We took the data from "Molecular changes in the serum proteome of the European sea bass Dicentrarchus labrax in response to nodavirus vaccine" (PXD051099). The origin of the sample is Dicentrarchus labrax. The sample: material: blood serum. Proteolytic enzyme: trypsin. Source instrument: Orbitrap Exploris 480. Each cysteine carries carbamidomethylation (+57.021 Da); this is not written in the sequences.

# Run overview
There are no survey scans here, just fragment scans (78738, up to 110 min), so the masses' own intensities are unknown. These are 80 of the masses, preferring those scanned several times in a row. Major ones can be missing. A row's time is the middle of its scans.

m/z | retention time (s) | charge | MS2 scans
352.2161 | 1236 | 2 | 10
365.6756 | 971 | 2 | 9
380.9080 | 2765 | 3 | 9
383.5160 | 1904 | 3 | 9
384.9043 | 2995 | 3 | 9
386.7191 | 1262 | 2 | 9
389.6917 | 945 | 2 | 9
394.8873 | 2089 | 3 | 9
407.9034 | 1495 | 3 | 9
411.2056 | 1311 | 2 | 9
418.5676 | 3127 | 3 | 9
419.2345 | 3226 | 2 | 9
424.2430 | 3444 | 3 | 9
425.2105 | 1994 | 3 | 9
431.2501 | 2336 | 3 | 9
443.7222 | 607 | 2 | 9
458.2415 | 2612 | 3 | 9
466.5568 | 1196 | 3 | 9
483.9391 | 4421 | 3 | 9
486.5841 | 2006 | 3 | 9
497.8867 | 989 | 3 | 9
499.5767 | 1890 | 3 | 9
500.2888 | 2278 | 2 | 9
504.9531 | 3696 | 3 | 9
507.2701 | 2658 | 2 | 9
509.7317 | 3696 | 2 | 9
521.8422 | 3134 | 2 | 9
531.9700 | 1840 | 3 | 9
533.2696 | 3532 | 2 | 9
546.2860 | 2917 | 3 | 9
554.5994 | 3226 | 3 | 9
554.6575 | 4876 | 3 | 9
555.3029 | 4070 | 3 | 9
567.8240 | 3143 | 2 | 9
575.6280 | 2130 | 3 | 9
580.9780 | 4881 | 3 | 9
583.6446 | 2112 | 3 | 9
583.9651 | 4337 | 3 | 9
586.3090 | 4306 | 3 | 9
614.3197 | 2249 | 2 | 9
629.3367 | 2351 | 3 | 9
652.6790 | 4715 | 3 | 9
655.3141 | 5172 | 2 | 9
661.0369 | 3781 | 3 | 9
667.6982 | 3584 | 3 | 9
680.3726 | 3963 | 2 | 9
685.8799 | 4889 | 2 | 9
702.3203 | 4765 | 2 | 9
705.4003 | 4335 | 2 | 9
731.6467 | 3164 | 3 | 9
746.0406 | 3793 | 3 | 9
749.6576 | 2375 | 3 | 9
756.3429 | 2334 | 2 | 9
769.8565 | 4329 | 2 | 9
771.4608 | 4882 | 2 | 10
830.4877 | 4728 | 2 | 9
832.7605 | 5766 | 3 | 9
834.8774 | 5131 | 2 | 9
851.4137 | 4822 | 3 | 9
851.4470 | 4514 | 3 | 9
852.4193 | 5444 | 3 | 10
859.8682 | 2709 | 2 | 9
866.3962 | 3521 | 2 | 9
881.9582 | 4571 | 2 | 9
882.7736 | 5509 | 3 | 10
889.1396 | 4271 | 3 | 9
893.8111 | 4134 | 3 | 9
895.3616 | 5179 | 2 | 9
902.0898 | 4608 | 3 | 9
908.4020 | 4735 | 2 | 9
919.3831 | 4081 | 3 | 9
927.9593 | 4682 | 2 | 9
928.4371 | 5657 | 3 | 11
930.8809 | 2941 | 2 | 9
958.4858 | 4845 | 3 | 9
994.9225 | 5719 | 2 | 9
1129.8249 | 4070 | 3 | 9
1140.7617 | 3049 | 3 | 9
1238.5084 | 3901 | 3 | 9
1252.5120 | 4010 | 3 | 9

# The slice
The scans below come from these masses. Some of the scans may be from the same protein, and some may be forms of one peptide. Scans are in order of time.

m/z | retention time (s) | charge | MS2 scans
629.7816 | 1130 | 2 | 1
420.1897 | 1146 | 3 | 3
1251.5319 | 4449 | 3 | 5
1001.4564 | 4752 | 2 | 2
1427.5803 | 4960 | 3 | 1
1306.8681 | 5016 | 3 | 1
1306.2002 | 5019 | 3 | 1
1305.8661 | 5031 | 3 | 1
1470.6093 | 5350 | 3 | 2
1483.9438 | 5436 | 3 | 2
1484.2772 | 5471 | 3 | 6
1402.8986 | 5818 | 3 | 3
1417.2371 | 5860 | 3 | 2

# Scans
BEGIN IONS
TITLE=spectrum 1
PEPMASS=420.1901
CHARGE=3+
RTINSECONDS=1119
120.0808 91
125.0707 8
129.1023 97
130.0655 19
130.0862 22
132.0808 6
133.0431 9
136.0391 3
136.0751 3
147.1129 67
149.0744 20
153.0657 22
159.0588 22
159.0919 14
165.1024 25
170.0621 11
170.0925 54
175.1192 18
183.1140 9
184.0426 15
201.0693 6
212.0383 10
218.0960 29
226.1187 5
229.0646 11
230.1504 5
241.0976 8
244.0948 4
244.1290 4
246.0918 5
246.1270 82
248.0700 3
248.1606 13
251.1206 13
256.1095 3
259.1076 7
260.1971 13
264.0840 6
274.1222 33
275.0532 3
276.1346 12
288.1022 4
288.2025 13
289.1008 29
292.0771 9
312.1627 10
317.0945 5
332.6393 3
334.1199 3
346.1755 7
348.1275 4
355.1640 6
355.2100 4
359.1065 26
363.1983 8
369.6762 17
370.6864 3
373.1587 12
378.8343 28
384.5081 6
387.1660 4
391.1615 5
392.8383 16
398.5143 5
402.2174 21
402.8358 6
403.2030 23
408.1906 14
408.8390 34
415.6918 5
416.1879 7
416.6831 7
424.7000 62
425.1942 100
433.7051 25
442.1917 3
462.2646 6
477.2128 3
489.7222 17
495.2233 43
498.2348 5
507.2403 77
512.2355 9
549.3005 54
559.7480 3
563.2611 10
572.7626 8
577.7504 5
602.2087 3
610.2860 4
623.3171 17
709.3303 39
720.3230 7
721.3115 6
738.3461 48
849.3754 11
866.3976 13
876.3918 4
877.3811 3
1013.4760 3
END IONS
Peak assignments: y7-NH3^2 at 425.19, y1-H2O at 129.10, immonium F at 120.08, y8^2 at 507.24, y1 at 147.11, y7-H2O^2 at 424.70, y6 at 738.35, y4 at 495.22, a2 at 218.10, y7^2 at 433.71, y1-NH3 at 130.09, y6^2 at 369.68, y5 at 623.32, y3 at 408.19, y7 at 866.40, y2 at 248.16, internal-FQ at 276.13, y7-NH3 at 849.38, b2-NH3 at 229.06, y5^2 at 312.16, immonium C(cam) at 133.04, y9^2 at 572.76, y6-NH3 at 721.31, y8-H2O^2 at 498.23, y2-H2O at 230.15, y3-NH3 at 391.16, b2 at 246.09, internal-DK at 244.13, internal-QD at 244.09, y8 at 1013.48, y4-H2O at 477.21, internal-SC at 248.07
Match: NMFQDKSCTK
Certainty: confident, 99%
From: Saxitoxin and tetrodotoxin-binding protein 1 (A0A8C4IPC3)

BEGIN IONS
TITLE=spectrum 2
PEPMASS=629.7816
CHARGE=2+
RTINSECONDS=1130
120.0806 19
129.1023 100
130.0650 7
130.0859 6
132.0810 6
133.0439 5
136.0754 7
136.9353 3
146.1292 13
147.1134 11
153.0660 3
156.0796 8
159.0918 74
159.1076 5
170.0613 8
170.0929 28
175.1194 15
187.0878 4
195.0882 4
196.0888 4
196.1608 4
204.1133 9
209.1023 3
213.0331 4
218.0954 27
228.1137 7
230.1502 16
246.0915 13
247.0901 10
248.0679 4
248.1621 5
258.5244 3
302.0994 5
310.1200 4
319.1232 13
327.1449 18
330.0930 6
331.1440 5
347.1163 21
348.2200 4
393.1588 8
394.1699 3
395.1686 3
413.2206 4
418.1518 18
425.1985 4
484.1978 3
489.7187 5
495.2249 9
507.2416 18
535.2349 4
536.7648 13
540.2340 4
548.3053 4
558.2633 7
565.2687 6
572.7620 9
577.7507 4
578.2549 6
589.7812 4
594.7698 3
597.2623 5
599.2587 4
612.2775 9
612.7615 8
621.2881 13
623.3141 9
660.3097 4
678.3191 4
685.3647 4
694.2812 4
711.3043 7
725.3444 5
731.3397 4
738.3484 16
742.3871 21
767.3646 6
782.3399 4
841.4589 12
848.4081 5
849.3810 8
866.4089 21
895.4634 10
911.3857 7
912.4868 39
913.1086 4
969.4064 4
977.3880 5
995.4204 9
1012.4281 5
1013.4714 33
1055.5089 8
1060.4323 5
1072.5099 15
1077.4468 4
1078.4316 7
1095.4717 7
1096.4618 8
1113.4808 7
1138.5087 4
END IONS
Same neutral mass as scan 1, at another charge and at about the same time. The peaks in common include that scan's y2, y4, y5, y6, y7, y8, y8^2 and y9^2.
Peak assignments: y1-H2O at 129.10, y8 at 1013.47, a2 at 218.10, y7 at 866.41, immonium F at 120.08, y8^2 at 507.24, y2-H2O at 230.15, y6 at 738.35, b2 at 246.09, y1 at 147.11, y5 at 623.31, y4 at 495.22, y9^2 at 572.76, y7-NH3 at 849.38, b3 at 393.16, y1-NH3 at 130.09, immonium C(cam) at 133.04, y2 at 248.16, y7-NH3^2 at 425.20
Match: NMFQDKSCTK
Certainty: confident, 99%
From: Saxitoxin and tetrodotoxin-binding protein 1 (A0A8C4IPC3)

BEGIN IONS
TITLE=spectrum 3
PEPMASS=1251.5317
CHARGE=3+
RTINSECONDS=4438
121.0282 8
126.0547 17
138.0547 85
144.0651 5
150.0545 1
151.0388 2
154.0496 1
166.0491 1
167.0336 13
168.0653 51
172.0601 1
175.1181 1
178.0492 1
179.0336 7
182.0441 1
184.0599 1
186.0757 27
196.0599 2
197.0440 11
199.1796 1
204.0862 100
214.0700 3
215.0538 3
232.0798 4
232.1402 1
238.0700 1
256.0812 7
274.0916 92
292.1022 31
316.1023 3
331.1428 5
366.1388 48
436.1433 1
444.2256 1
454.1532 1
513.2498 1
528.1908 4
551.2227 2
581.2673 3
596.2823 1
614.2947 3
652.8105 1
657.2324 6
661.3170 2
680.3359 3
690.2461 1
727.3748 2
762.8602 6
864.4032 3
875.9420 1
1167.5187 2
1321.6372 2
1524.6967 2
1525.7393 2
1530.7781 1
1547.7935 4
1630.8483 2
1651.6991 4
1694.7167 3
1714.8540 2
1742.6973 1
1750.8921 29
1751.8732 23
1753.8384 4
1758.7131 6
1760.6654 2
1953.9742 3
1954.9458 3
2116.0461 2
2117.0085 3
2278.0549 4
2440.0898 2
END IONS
Peak assignments: HexNAc oxonium at 204.09, NeuAc-H2O oxonium at 274.09, HexNAc fragment oxonium at 138.05, HexNAc-2H2O oxonium at 168.07, HexHexNAc oxonium at 366.14, NeuAc oxonium at 292.10, Y1 at 1750.89, HexNAc-H2O oxonium at 186.08, HexHexNAcNeuAc oxonium at 657.23, HexNAc fragment oxonium at 144.07, Hex2HexNAc oxonium at 528.19, Y4 at 2278.05, Y0 at 1547.79, y5 at 680.34, Y2 at 1953.97, y4 at 581.27, y11^2 at 661.32, y11 at 1321.64, y11-NH3^2 at 652.81, Y1^2 at 875.94, y1 at 175.12, a2 at 199.18
Match: LLPDN(+2204.77)TTIVYNER
Certainty: fairly confident, 90%
From: Saxitoxin and tetrodotoxin-binding protein 1 (A0A8C4IPC3)

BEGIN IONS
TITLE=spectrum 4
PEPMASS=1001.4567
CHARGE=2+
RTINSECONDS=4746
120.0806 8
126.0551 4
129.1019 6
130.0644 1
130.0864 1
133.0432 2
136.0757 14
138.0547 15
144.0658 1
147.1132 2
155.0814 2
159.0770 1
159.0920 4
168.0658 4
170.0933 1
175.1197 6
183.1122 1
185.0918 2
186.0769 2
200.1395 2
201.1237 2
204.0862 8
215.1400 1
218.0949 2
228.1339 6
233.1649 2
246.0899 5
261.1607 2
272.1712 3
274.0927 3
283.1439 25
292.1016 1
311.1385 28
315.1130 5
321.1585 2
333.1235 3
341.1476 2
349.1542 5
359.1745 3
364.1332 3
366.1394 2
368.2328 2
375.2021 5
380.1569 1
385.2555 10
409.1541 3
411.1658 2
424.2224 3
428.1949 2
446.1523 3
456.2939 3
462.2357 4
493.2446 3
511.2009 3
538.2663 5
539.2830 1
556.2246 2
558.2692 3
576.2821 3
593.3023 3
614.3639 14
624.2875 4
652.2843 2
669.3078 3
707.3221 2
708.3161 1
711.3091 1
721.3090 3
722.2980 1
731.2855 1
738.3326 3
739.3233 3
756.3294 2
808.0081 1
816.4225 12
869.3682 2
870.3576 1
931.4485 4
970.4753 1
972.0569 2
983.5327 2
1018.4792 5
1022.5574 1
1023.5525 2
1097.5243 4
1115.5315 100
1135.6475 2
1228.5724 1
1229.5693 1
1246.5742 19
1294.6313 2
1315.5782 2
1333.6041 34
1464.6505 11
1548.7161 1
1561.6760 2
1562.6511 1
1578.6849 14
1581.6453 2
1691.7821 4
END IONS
Peak assignments: y11 at 1115.53, y13 at 1333.60, b2 at 311.14, a2 at 283.14, y12 at 1246.57, y6 at 614.36, y15 at 1578.68, immonium Y at 136.08, y8 at 816.42, y14 at 1464.65, y3 at 385.26, immonium F at 120.08, internal-IN at 228.13, y1 at 175.12, b4 at 538.27, internal-NM at 246.09, internal-NMS-H2O at 315.11, internal-FIN at 375.20, y10 at 1018.48, y11-H2O at 1097.52, y16 at 1691.78, y9 at 931.45, y4 at 456.29, y11^2 at 558.27, b3 at 424.22, b6-H2O at 738.33, internal-INM at 359.17, b5 at 669.31, internal-NMS at 333.12, y15-NH3 at 1561.68, internal-IN-CO at 200.14, internal-FI-CO at 233.16, y3-NH3 at 368.23, b7-H2O at 869.37, internal-PS at 185.09, internal-NM-CO at 218.09, internal-FI at 261.16, b5-NH3 at 652.28, internal-SA at 159.08, y12-H2O+i at 1229.57, b7-NH3 at 870.36, y12-H2O at 1228.57
Match: YFINMSMPSDSDSAAPLR
Certainty: confident, 99%
From: Saxitoxin and tetrodotoxin-binding protein 1 (A0A8C4IPC3)

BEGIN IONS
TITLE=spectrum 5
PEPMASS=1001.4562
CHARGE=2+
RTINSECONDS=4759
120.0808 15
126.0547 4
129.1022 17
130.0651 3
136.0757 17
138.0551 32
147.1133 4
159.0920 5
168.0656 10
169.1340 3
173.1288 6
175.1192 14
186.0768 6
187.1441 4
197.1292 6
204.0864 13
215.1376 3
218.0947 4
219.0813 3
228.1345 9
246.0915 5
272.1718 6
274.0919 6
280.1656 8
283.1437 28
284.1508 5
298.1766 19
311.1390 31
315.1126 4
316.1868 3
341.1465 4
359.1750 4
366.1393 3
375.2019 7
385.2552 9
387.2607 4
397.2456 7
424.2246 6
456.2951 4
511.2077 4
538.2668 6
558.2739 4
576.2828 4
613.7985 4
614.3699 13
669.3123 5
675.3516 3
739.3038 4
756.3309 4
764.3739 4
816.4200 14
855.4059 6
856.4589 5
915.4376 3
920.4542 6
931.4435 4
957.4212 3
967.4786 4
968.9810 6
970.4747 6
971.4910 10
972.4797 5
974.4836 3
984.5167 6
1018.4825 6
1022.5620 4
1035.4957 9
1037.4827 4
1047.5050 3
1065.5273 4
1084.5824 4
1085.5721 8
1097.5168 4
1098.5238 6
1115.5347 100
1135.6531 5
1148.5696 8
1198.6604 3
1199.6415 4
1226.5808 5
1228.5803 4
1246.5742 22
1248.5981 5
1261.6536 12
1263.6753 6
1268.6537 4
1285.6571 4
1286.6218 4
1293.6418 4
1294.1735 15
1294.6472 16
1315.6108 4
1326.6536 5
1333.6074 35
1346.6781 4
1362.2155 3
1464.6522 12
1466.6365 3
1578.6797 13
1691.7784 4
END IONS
The same precursor as scan 4 and at about the same time. The peaks in common include scan 4's y10, y11, y11^2, y12, y13, y14, y15 and y16.
Peak assignments: y11 at 1115.53, y13 at 1333.61, b2 at 311.14, a2 at 283.14, y12 at 1246.57, immonium Y at 136.08, immonium F at 120.08, y8 at 816.42, y1 at 175.12, y6 at 614.37, y15 at 1578.68, y14 at 1464.65, internal-IN at 228.13, y3 at 385.26, internal-FIN at 375.20, b3 at 424.22, y10 at 1018.48, b4 at 538.27, y11-NH3 at 1098.52, b5 at 669.31, internal-NM at 246.09, y11-H2O at 1097.52, y9 at 931.44, y4 at 456.30, y11^2 at 558.27, y12-H2O at 1228.58, internal-INM at 359.18, b6-NH3 at 739.30, b6 at 756.33, y16 at 1691.78, internal-NM-CO at 218.09, y13-H2O at 1315.61, internal-MS at 219.08
Match: YFINMSMPSDSDSAAPLR
Certainty: confident, 99%
From: Saxitoxin and tetrodotoxin-binding protein 1 (A0A8C4IPC3)

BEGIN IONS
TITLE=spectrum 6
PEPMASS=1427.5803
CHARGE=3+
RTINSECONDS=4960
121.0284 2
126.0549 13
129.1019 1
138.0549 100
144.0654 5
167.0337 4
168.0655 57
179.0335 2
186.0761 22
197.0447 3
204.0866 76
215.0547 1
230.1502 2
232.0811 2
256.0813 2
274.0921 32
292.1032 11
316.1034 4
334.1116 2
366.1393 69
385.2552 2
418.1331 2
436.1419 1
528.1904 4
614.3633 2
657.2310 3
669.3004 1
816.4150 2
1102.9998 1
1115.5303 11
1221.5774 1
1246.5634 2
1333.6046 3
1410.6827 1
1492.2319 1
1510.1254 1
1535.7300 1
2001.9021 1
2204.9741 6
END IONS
Peak assignments: HexNAc fragment oxonium at 138.05, HexNAc oxonium at 204.09, HexHexNAc oxonium at 366.14, HexNAc-2H2O oxonium at 168.07, NeuAc-H2O oxonium at 274.09, HexNAc-H2O oxonium at 186.08, y11 at 1115.53, NeuAc oxonium at 292.10, Y1 at 2204.97, HexNAc fragment oxonium at 144.07, Hex2HexNAc oxonium at 528.19, HexHexNAcNeuAc oxonium at 657.23, y13 at 1333.60, y3 at 385.26, y12 at 1246.56, y8 at 816.42, y6 at 614.36, Y1^2 at 1103.00, b5 at 669.30, Y0 at 2001.90
Match: YFIN(+2278.81)MSMPSDSDSAAPLR
Certainty: fairly confident, 90%
From: Saxitoxin and tetrodotoxin-binding protein 1 (A0A8C4IPC3)

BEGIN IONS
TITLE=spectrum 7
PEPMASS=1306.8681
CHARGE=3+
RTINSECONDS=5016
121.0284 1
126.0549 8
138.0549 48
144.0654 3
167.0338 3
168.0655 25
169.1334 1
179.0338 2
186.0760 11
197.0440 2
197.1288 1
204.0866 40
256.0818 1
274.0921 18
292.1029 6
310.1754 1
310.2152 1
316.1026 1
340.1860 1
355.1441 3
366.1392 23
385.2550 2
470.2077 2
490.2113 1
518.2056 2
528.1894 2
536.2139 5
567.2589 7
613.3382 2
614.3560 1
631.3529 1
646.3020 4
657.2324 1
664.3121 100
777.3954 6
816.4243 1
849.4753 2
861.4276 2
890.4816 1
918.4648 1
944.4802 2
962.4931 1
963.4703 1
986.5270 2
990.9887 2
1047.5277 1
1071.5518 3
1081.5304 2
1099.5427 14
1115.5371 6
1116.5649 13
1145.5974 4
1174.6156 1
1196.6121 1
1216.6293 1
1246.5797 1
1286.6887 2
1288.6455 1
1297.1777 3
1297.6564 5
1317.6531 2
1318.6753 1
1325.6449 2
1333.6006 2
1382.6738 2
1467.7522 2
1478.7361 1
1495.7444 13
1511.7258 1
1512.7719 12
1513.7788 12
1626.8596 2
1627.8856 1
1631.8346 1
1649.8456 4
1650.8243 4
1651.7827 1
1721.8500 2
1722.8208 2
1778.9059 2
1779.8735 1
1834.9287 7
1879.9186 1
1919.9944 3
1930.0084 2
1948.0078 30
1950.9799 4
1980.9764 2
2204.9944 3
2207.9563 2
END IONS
Peak assignments: no assignments
Match: not identified

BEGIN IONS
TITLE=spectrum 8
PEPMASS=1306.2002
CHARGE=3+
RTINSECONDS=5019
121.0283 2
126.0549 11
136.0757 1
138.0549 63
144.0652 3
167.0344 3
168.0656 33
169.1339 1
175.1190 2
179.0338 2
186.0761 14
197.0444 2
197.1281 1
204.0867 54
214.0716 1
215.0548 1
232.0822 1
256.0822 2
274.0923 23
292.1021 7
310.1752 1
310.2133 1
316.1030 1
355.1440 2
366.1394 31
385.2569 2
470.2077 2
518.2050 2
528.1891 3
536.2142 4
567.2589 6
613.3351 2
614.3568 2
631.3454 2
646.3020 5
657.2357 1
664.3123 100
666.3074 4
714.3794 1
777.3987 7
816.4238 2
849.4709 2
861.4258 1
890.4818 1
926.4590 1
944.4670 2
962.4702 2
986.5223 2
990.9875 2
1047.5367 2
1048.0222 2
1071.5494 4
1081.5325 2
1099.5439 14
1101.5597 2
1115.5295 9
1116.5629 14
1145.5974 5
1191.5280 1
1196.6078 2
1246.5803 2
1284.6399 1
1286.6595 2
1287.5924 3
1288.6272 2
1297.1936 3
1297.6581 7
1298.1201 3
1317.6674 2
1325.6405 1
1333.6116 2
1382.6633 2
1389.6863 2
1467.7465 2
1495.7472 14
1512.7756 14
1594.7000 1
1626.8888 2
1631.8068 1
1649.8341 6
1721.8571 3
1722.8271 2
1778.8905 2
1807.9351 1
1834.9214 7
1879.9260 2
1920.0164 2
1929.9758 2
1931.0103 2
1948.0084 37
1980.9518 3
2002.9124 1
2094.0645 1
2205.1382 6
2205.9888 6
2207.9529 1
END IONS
Peak assignments: no assignments
Match: none found

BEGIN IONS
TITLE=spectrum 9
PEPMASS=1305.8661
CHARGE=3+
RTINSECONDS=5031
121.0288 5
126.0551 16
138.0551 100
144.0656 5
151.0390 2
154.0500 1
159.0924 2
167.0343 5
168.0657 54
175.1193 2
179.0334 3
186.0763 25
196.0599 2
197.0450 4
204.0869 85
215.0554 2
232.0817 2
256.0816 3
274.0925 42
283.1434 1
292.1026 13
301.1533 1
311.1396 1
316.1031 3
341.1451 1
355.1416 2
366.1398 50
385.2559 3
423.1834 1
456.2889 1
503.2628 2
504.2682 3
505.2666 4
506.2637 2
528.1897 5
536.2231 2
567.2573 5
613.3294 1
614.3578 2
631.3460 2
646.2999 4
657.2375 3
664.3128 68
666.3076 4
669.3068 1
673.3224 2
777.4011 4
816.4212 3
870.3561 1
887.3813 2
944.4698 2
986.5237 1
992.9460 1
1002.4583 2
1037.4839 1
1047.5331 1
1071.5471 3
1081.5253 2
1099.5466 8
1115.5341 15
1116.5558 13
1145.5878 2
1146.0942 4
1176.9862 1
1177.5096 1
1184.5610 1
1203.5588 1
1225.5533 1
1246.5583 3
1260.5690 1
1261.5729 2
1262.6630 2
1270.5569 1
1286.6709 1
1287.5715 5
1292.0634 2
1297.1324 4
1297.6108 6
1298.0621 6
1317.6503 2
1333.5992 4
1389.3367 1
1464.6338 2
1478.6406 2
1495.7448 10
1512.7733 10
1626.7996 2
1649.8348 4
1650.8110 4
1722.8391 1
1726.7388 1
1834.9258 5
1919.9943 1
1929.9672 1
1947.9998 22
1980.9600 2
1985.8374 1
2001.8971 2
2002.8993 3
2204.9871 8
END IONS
Peak assignments: HexNAc fragment oxonium at 138.06, HexNAc oxonium at 204.09, HexNAc-2H2O oxonium at 168.07, HexHexNAc oxonium at 366.14, NeuAc-H2O oxonium at 274.09, HexNAc-H2O oxonium at 186.08, y11 at 1115.53, NeuAc oxonium at 292.10, Y1 at 2204.99, HexNAc fragment oxonium at 144.07, Hex2HexNAc oxonium at 528.19, y13 at 1333.60, y8 at 816.42, y12 at 1246.56, HexHexNAcNeuAc oxonium at 657.24, y3 at 385.26, Y0+i at 2002.90, y6 at 614.36, y1 at 175.12, b7 at 887.38, Y0 at 2001.90, y14 at 1464.63, b5 at 669.31, y4 at 456.29, b2 at 311.14, a2 at 283.14, b7-NH3 at 870.36
Match: YFIN(+1913.68)MSMPSDSDSAAPLR
Certainty: fairly confident, 90%
From: Saxitoxin and tetrodotoxin-binding protein 1 (A0A8C4IPC3)

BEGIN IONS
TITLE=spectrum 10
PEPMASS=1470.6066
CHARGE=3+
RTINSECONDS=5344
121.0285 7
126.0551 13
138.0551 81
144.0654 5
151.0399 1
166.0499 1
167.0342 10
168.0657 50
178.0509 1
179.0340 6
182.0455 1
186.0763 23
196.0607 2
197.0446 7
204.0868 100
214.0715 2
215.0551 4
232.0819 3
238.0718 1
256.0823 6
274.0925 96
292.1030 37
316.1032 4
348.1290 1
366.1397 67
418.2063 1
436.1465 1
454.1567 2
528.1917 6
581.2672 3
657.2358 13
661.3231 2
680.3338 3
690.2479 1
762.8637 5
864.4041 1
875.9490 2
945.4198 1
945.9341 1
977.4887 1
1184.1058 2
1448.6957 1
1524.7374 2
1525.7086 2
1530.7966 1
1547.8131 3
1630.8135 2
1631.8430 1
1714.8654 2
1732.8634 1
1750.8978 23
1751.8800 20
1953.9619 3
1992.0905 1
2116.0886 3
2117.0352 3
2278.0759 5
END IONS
Peak assignments: HexNAc oxonium at 204.09, NeuAc-H2O oxonium at 274.09, HexNAc fragment oxonium at 138.06, HexHexNAc oxonium at 366.14, HexNAc-2H2O oxonium at 168.07, NeuAc oxonium at 292.10, Y1 at 1750.90, HexNAc-H2O oxonium at 186.08, HexHexNAcNeuAc oxonium at 657.24, Hex2HexNAc oxonium at 528.19, HexNAc fragment oxonium at 144.07, Y4 at 2278.08, Y0 at 1547.81, Y2 at 1953.96, y5 at 680.33, y4 at 581.27, y11^2 at 661.32, Y1^2 at 875.95, y8-H2O at 977.49, y3 at 418.21
Match: LLPDN(+2861.00)TTIVYNER as its M+1 isotope
Certainty: fairly confident, 90%
From: Saxitoxin and tetrodotoxin-binding protein 1 (A0A8C4IPC3)

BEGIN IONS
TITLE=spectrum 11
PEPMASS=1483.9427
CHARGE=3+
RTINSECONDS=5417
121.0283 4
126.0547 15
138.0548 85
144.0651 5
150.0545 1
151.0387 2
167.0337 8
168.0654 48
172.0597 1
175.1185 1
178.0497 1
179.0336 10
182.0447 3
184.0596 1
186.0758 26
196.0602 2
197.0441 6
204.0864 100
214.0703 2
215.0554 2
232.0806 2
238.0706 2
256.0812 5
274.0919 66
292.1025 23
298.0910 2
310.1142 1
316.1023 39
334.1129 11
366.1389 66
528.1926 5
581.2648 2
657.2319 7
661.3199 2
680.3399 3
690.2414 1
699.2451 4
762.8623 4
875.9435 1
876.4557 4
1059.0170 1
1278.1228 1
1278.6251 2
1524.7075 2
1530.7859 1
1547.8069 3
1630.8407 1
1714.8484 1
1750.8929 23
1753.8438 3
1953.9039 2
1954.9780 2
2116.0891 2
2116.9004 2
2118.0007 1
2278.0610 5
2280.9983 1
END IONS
Peak assignments: HexNAc oxonium at 204.09, HexNAc fragment oxonium at 138.05, NeuAc-H2O oxonium at 274.09, HexHexNAc oxonium at 366.14, HexNAc-2H2O oxonium at 168.07, HexNAc-H2O oxonium at 186.08, NeuAc oxonium at 292.10, Y1 at 1750.89, HexHexNAcNeuAc oxonium at 657.23, Hex2HexNAc oxonium at 528.19, Y4 at 2278.06, HexNAc fragment oxonium at 144.07, y7-H2O at 876.46, y5 at 680.34, Y0 at 1547.81, y4 at 581.26, y11^2 at 661.32, Y1^2 at 875.94, y1 at 175.12
Match: LLPDN(+2902.03)TTIVYNER
Certainty: fairly confident, 90%
From: Saxitoxin and tetrodotoxin-binding protein 1 (A0A8C4IPC3)

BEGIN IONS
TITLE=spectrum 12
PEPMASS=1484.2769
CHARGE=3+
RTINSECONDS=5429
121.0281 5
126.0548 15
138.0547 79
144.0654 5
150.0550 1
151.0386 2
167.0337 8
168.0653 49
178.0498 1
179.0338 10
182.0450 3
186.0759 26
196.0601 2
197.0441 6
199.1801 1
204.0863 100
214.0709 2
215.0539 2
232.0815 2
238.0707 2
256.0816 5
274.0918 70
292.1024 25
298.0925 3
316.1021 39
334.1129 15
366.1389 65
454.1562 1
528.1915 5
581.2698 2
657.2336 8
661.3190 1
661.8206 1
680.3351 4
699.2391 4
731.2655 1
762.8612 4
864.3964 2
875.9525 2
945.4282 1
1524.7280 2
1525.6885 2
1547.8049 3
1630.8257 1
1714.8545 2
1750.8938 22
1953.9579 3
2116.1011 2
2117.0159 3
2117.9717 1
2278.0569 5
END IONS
Peak assignments: HexNAc oxonium at 204.09, HexNAc fragment oxonium at 138.05, NeuAc-H2O oxonium at 274.09, HexHexNAc oxonium at 366.14, HexNAc-2H2O oxonium at 168.07, HexNAc-H2O oxonium at 186.08, NeuAc oxonium at 292.10, Y1 at 1750.89, HexHexNAcNeuAc oxonium at 657.23, Hex2HexNAc oxonium at 528.19, Y4 at 2278.06, HexNAc fragment oxonium at 144.07, y5 at 680.34, Y0 at 1547.80, Y2 at 1953.96, y4 at 581.27, Y1^2 at 875.95, y11^2+i at 661.82, y11^2 at 661.32, a2 at 199.18
Match: LLPDN(+2902.03)TTIVYNER as its M+1 isotope
Certainty: fairly confident, 90%
From: Saxitoxin and tetrodotoxin-binding protein 1 (A0A8C4IPC3)

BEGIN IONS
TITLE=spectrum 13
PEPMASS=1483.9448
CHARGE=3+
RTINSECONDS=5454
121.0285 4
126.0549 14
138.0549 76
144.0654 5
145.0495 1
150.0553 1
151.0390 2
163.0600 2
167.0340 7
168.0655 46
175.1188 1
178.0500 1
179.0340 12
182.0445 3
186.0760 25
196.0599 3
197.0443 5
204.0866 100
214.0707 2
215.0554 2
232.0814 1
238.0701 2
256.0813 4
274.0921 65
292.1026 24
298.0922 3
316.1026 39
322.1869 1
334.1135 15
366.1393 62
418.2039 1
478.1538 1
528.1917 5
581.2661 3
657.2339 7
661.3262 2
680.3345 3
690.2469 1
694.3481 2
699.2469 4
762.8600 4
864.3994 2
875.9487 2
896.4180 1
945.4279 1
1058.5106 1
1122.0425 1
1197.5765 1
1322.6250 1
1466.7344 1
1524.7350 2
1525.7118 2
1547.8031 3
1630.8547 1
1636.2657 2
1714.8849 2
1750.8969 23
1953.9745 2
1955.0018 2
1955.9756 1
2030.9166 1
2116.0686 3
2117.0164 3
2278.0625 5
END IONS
Peak assignments: HexNAc oxonium at 204.09, HexNAc fragment oxonium at 138.05, NeuAc-H2O oxonium at 274.09, HexHexNAc oxonium at 366.14, HexNAc-2H2O oxonium at 168.07, HexNAc-H2O oxonium at 186.08, NeuAc oxonium at 292.10, Y1 at 1750.90, HexHexNAcNeuAc oxonium at 657.23, Hex2HexNAc oxonium at 528.19, HexNAc fragment oxonium at 144.07, Y4 at 2278.06, y5 at 680.33, y4 at 581.27, Y0 at 1547.80, Y2 at 1953.97, Y1^2 at 875.95, y11^2 at 661.33, y1 at 175.12, Y3^2 at 1058.51, y3 at 418.20
Match: LLPDN(+2902.03)TTIVYNER
Certainty: fairly confident, 90%
From: Saxitoxin and tetrodotoxin-binding protein 1 (A0A8C4IPC3)

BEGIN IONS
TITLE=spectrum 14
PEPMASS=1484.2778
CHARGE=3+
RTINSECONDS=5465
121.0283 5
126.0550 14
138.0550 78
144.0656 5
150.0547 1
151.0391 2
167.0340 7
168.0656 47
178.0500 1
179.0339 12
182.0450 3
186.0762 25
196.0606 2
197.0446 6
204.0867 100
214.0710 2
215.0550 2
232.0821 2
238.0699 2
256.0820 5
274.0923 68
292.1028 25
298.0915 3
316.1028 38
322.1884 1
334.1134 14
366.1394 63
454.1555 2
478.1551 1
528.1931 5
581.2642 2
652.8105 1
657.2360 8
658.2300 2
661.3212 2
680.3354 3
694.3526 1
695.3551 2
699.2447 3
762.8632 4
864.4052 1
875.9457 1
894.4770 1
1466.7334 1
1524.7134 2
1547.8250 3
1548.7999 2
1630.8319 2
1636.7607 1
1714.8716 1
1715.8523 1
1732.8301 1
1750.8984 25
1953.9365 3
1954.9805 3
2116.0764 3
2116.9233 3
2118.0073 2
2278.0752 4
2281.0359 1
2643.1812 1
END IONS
Peak assignments: HexNAc oxonium at 204.09, HexNAc fragment oxonium at 138.06, NeuAc-H2O oxonium at 274.09, HexHexNAc oxonium at 366.14, HexNAc-2H2O oxonium at 168.07, HexNAc-H2O oxonium at 186.08, Y1 at 1750.90, NeuAc oxonium at 292.10, HexHexNAcNeuAc oxonium at 657.24, Hex2HexNAc oxonium at 528.19, HexNAc fragment oxonium at 144.07, Y4 at 2278.08, y5 at 680.34, Y2 at 1953.94, Y0 at 1547.83, y4 at 581.26, y11^2 at 661.32, y7 at 894.48, Y1^2 at 875.95, y11-NH3^2 at 652.81
Match: LLPDN(+2902.03)TTIVYNER as its M+1 isotope
Certainty: fairly confident, 90%
From: Saxitoxin and tetrodotoxin-binding protein 1 (A0A8C4IPC3)

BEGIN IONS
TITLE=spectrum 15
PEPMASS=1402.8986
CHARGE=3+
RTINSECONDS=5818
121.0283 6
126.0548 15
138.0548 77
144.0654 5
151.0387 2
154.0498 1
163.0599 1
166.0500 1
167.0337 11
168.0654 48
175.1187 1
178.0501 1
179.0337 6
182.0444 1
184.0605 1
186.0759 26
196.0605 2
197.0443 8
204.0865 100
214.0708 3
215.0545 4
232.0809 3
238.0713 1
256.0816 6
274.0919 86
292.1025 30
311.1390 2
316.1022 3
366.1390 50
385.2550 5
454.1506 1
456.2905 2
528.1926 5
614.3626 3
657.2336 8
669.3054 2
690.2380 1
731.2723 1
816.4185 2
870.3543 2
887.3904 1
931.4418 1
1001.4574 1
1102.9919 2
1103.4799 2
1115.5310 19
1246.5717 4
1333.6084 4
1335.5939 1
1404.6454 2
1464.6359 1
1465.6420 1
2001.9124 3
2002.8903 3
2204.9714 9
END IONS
Peak assignments: HexNAc oxonium at 204.09, NeuAc-H2O oxonium at 274.09, HexNAc fragment oxonium at 138.05, HexHexNAc oxonium at 366.14, HexNAc-2H2O oxonium at 168.07, NeuAc oxonium at 292.10, HexNAc-H2O oxonium at 186.08, y11 at 1115.53, Y1 at 2204.97, HexHexNAcNeuAc oxonium at 657.23, y3 at 385.26, HexNAc fragment oxonium at 144.07, Hex2HexNAc oxonium at 528.19, y13 at 1333.61, y12 at 1246.57, y6 at 614.36, Y0 at 2001.91, y8 at 816.42, b7-NH3 at 870.35, y4 at 456.29, b2 at 311.14, Y1^2 at 1102.99, b5 at 669.31, y14+i at 1465.64, y14 at 1464.64, y1 at 175.12, y10-NH3 at 1001.46, y9 at 931.44
Match: YFIN(+2204.77)MSMPSDSDSAAPLR
Certainty: fairly confident, 90%
From: Saxitoxin and tetrodotoxin-binding protein 1 (A0A8C4IPC3)

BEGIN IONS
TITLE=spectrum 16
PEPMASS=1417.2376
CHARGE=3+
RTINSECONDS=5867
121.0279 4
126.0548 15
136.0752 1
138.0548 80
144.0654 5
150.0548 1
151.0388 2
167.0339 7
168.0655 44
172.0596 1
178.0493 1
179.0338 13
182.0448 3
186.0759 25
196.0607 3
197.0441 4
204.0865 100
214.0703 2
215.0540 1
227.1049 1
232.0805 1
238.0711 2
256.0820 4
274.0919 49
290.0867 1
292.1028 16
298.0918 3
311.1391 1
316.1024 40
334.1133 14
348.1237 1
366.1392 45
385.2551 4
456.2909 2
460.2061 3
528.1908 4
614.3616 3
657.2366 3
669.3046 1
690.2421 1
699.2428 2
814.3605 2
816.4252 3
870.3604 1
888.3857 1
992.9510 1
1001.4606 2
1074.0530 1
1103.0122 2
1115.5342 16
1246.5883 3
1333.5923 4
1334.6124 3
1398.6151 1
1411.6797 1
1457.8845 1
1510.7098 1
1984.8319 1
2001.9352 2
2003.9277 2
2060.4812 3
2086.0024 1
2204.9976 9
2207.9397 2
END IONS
Peak assignments: no assignments
Match: no reliable match

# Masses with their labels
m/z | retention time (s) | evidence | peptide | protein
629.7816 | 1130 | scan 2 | NMFQDKSCTK | Saxitoxin and tetrodotoxin-binding protein 1 (A0A8C4IPC3)
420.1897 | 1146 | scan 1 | NMFQDKSCTK | Saxitoxin and tetrodotoxin-binding protein 1 (A0A8C4IPC3)
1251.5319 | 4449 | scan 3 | LLPDN(+2204.77)TTIVYNER | Saxitoxin and tetrodotoxin-binding protein 1 (A0A8C4IPC3)
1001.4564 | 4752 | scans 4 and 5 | YFINMSMPSDSDSAAPLR | Saxitoxin and tetrodotoxin-binding protein 1 (A0A8C4IPC3)
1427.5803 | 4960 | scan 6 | YFIN(+2278.81)MSMPSDSDSAAPLR | Saxitoxin and tetrodotoxin-binding protein 1 (A0A8C4IPC3)
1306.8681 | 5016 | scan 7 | unassigned | -
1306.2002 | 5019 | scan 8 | unassigned | -
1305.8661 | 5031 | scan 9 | YFIN(+1913.68)MSMPSDSDSAAPLR | Saxitoxin and tetrodotoxin-binding protein 1 (A0A8C4IPC3)
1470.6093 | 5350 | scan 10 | LLPDN(+2861.00)TTIVYNER as its M+1 isotope | Saxitoxin and tetrodotoxin-binding protein 1 (A0A8C4IPC3)
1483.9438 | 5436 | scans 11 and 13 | LLPDN(+2902.03)TTIVYNER | Saxitoxin and tetrodotoxin-binding protein 1 (A0A8C4IPC3)
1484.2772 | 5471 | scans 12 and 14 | LLPDN(+2902.03)TTIVYNER as its M+1 isotope | Saxitoxin and tetrodotoxin-binding protein 1 (A0A8C4IPC3)
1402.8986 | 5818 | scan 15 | YFIN(+2204.77)MSMPSDSDSAAPLR | Saxitoxin and tetrodotoxin-binding protein 1 (A0A8C4IPC3)
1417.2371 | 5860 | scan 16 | unassigned | -

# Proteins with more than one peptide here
- Scans 1, 2, 3, 4, 5, 6, 9, 10, 11, 12, 13, 14 and 15: 3 peptides of Saxitoxin and tetrodotoxin-binding protein 1 (A0A8C4IPC3). These scans cover residues 66-106 of its 212 residues.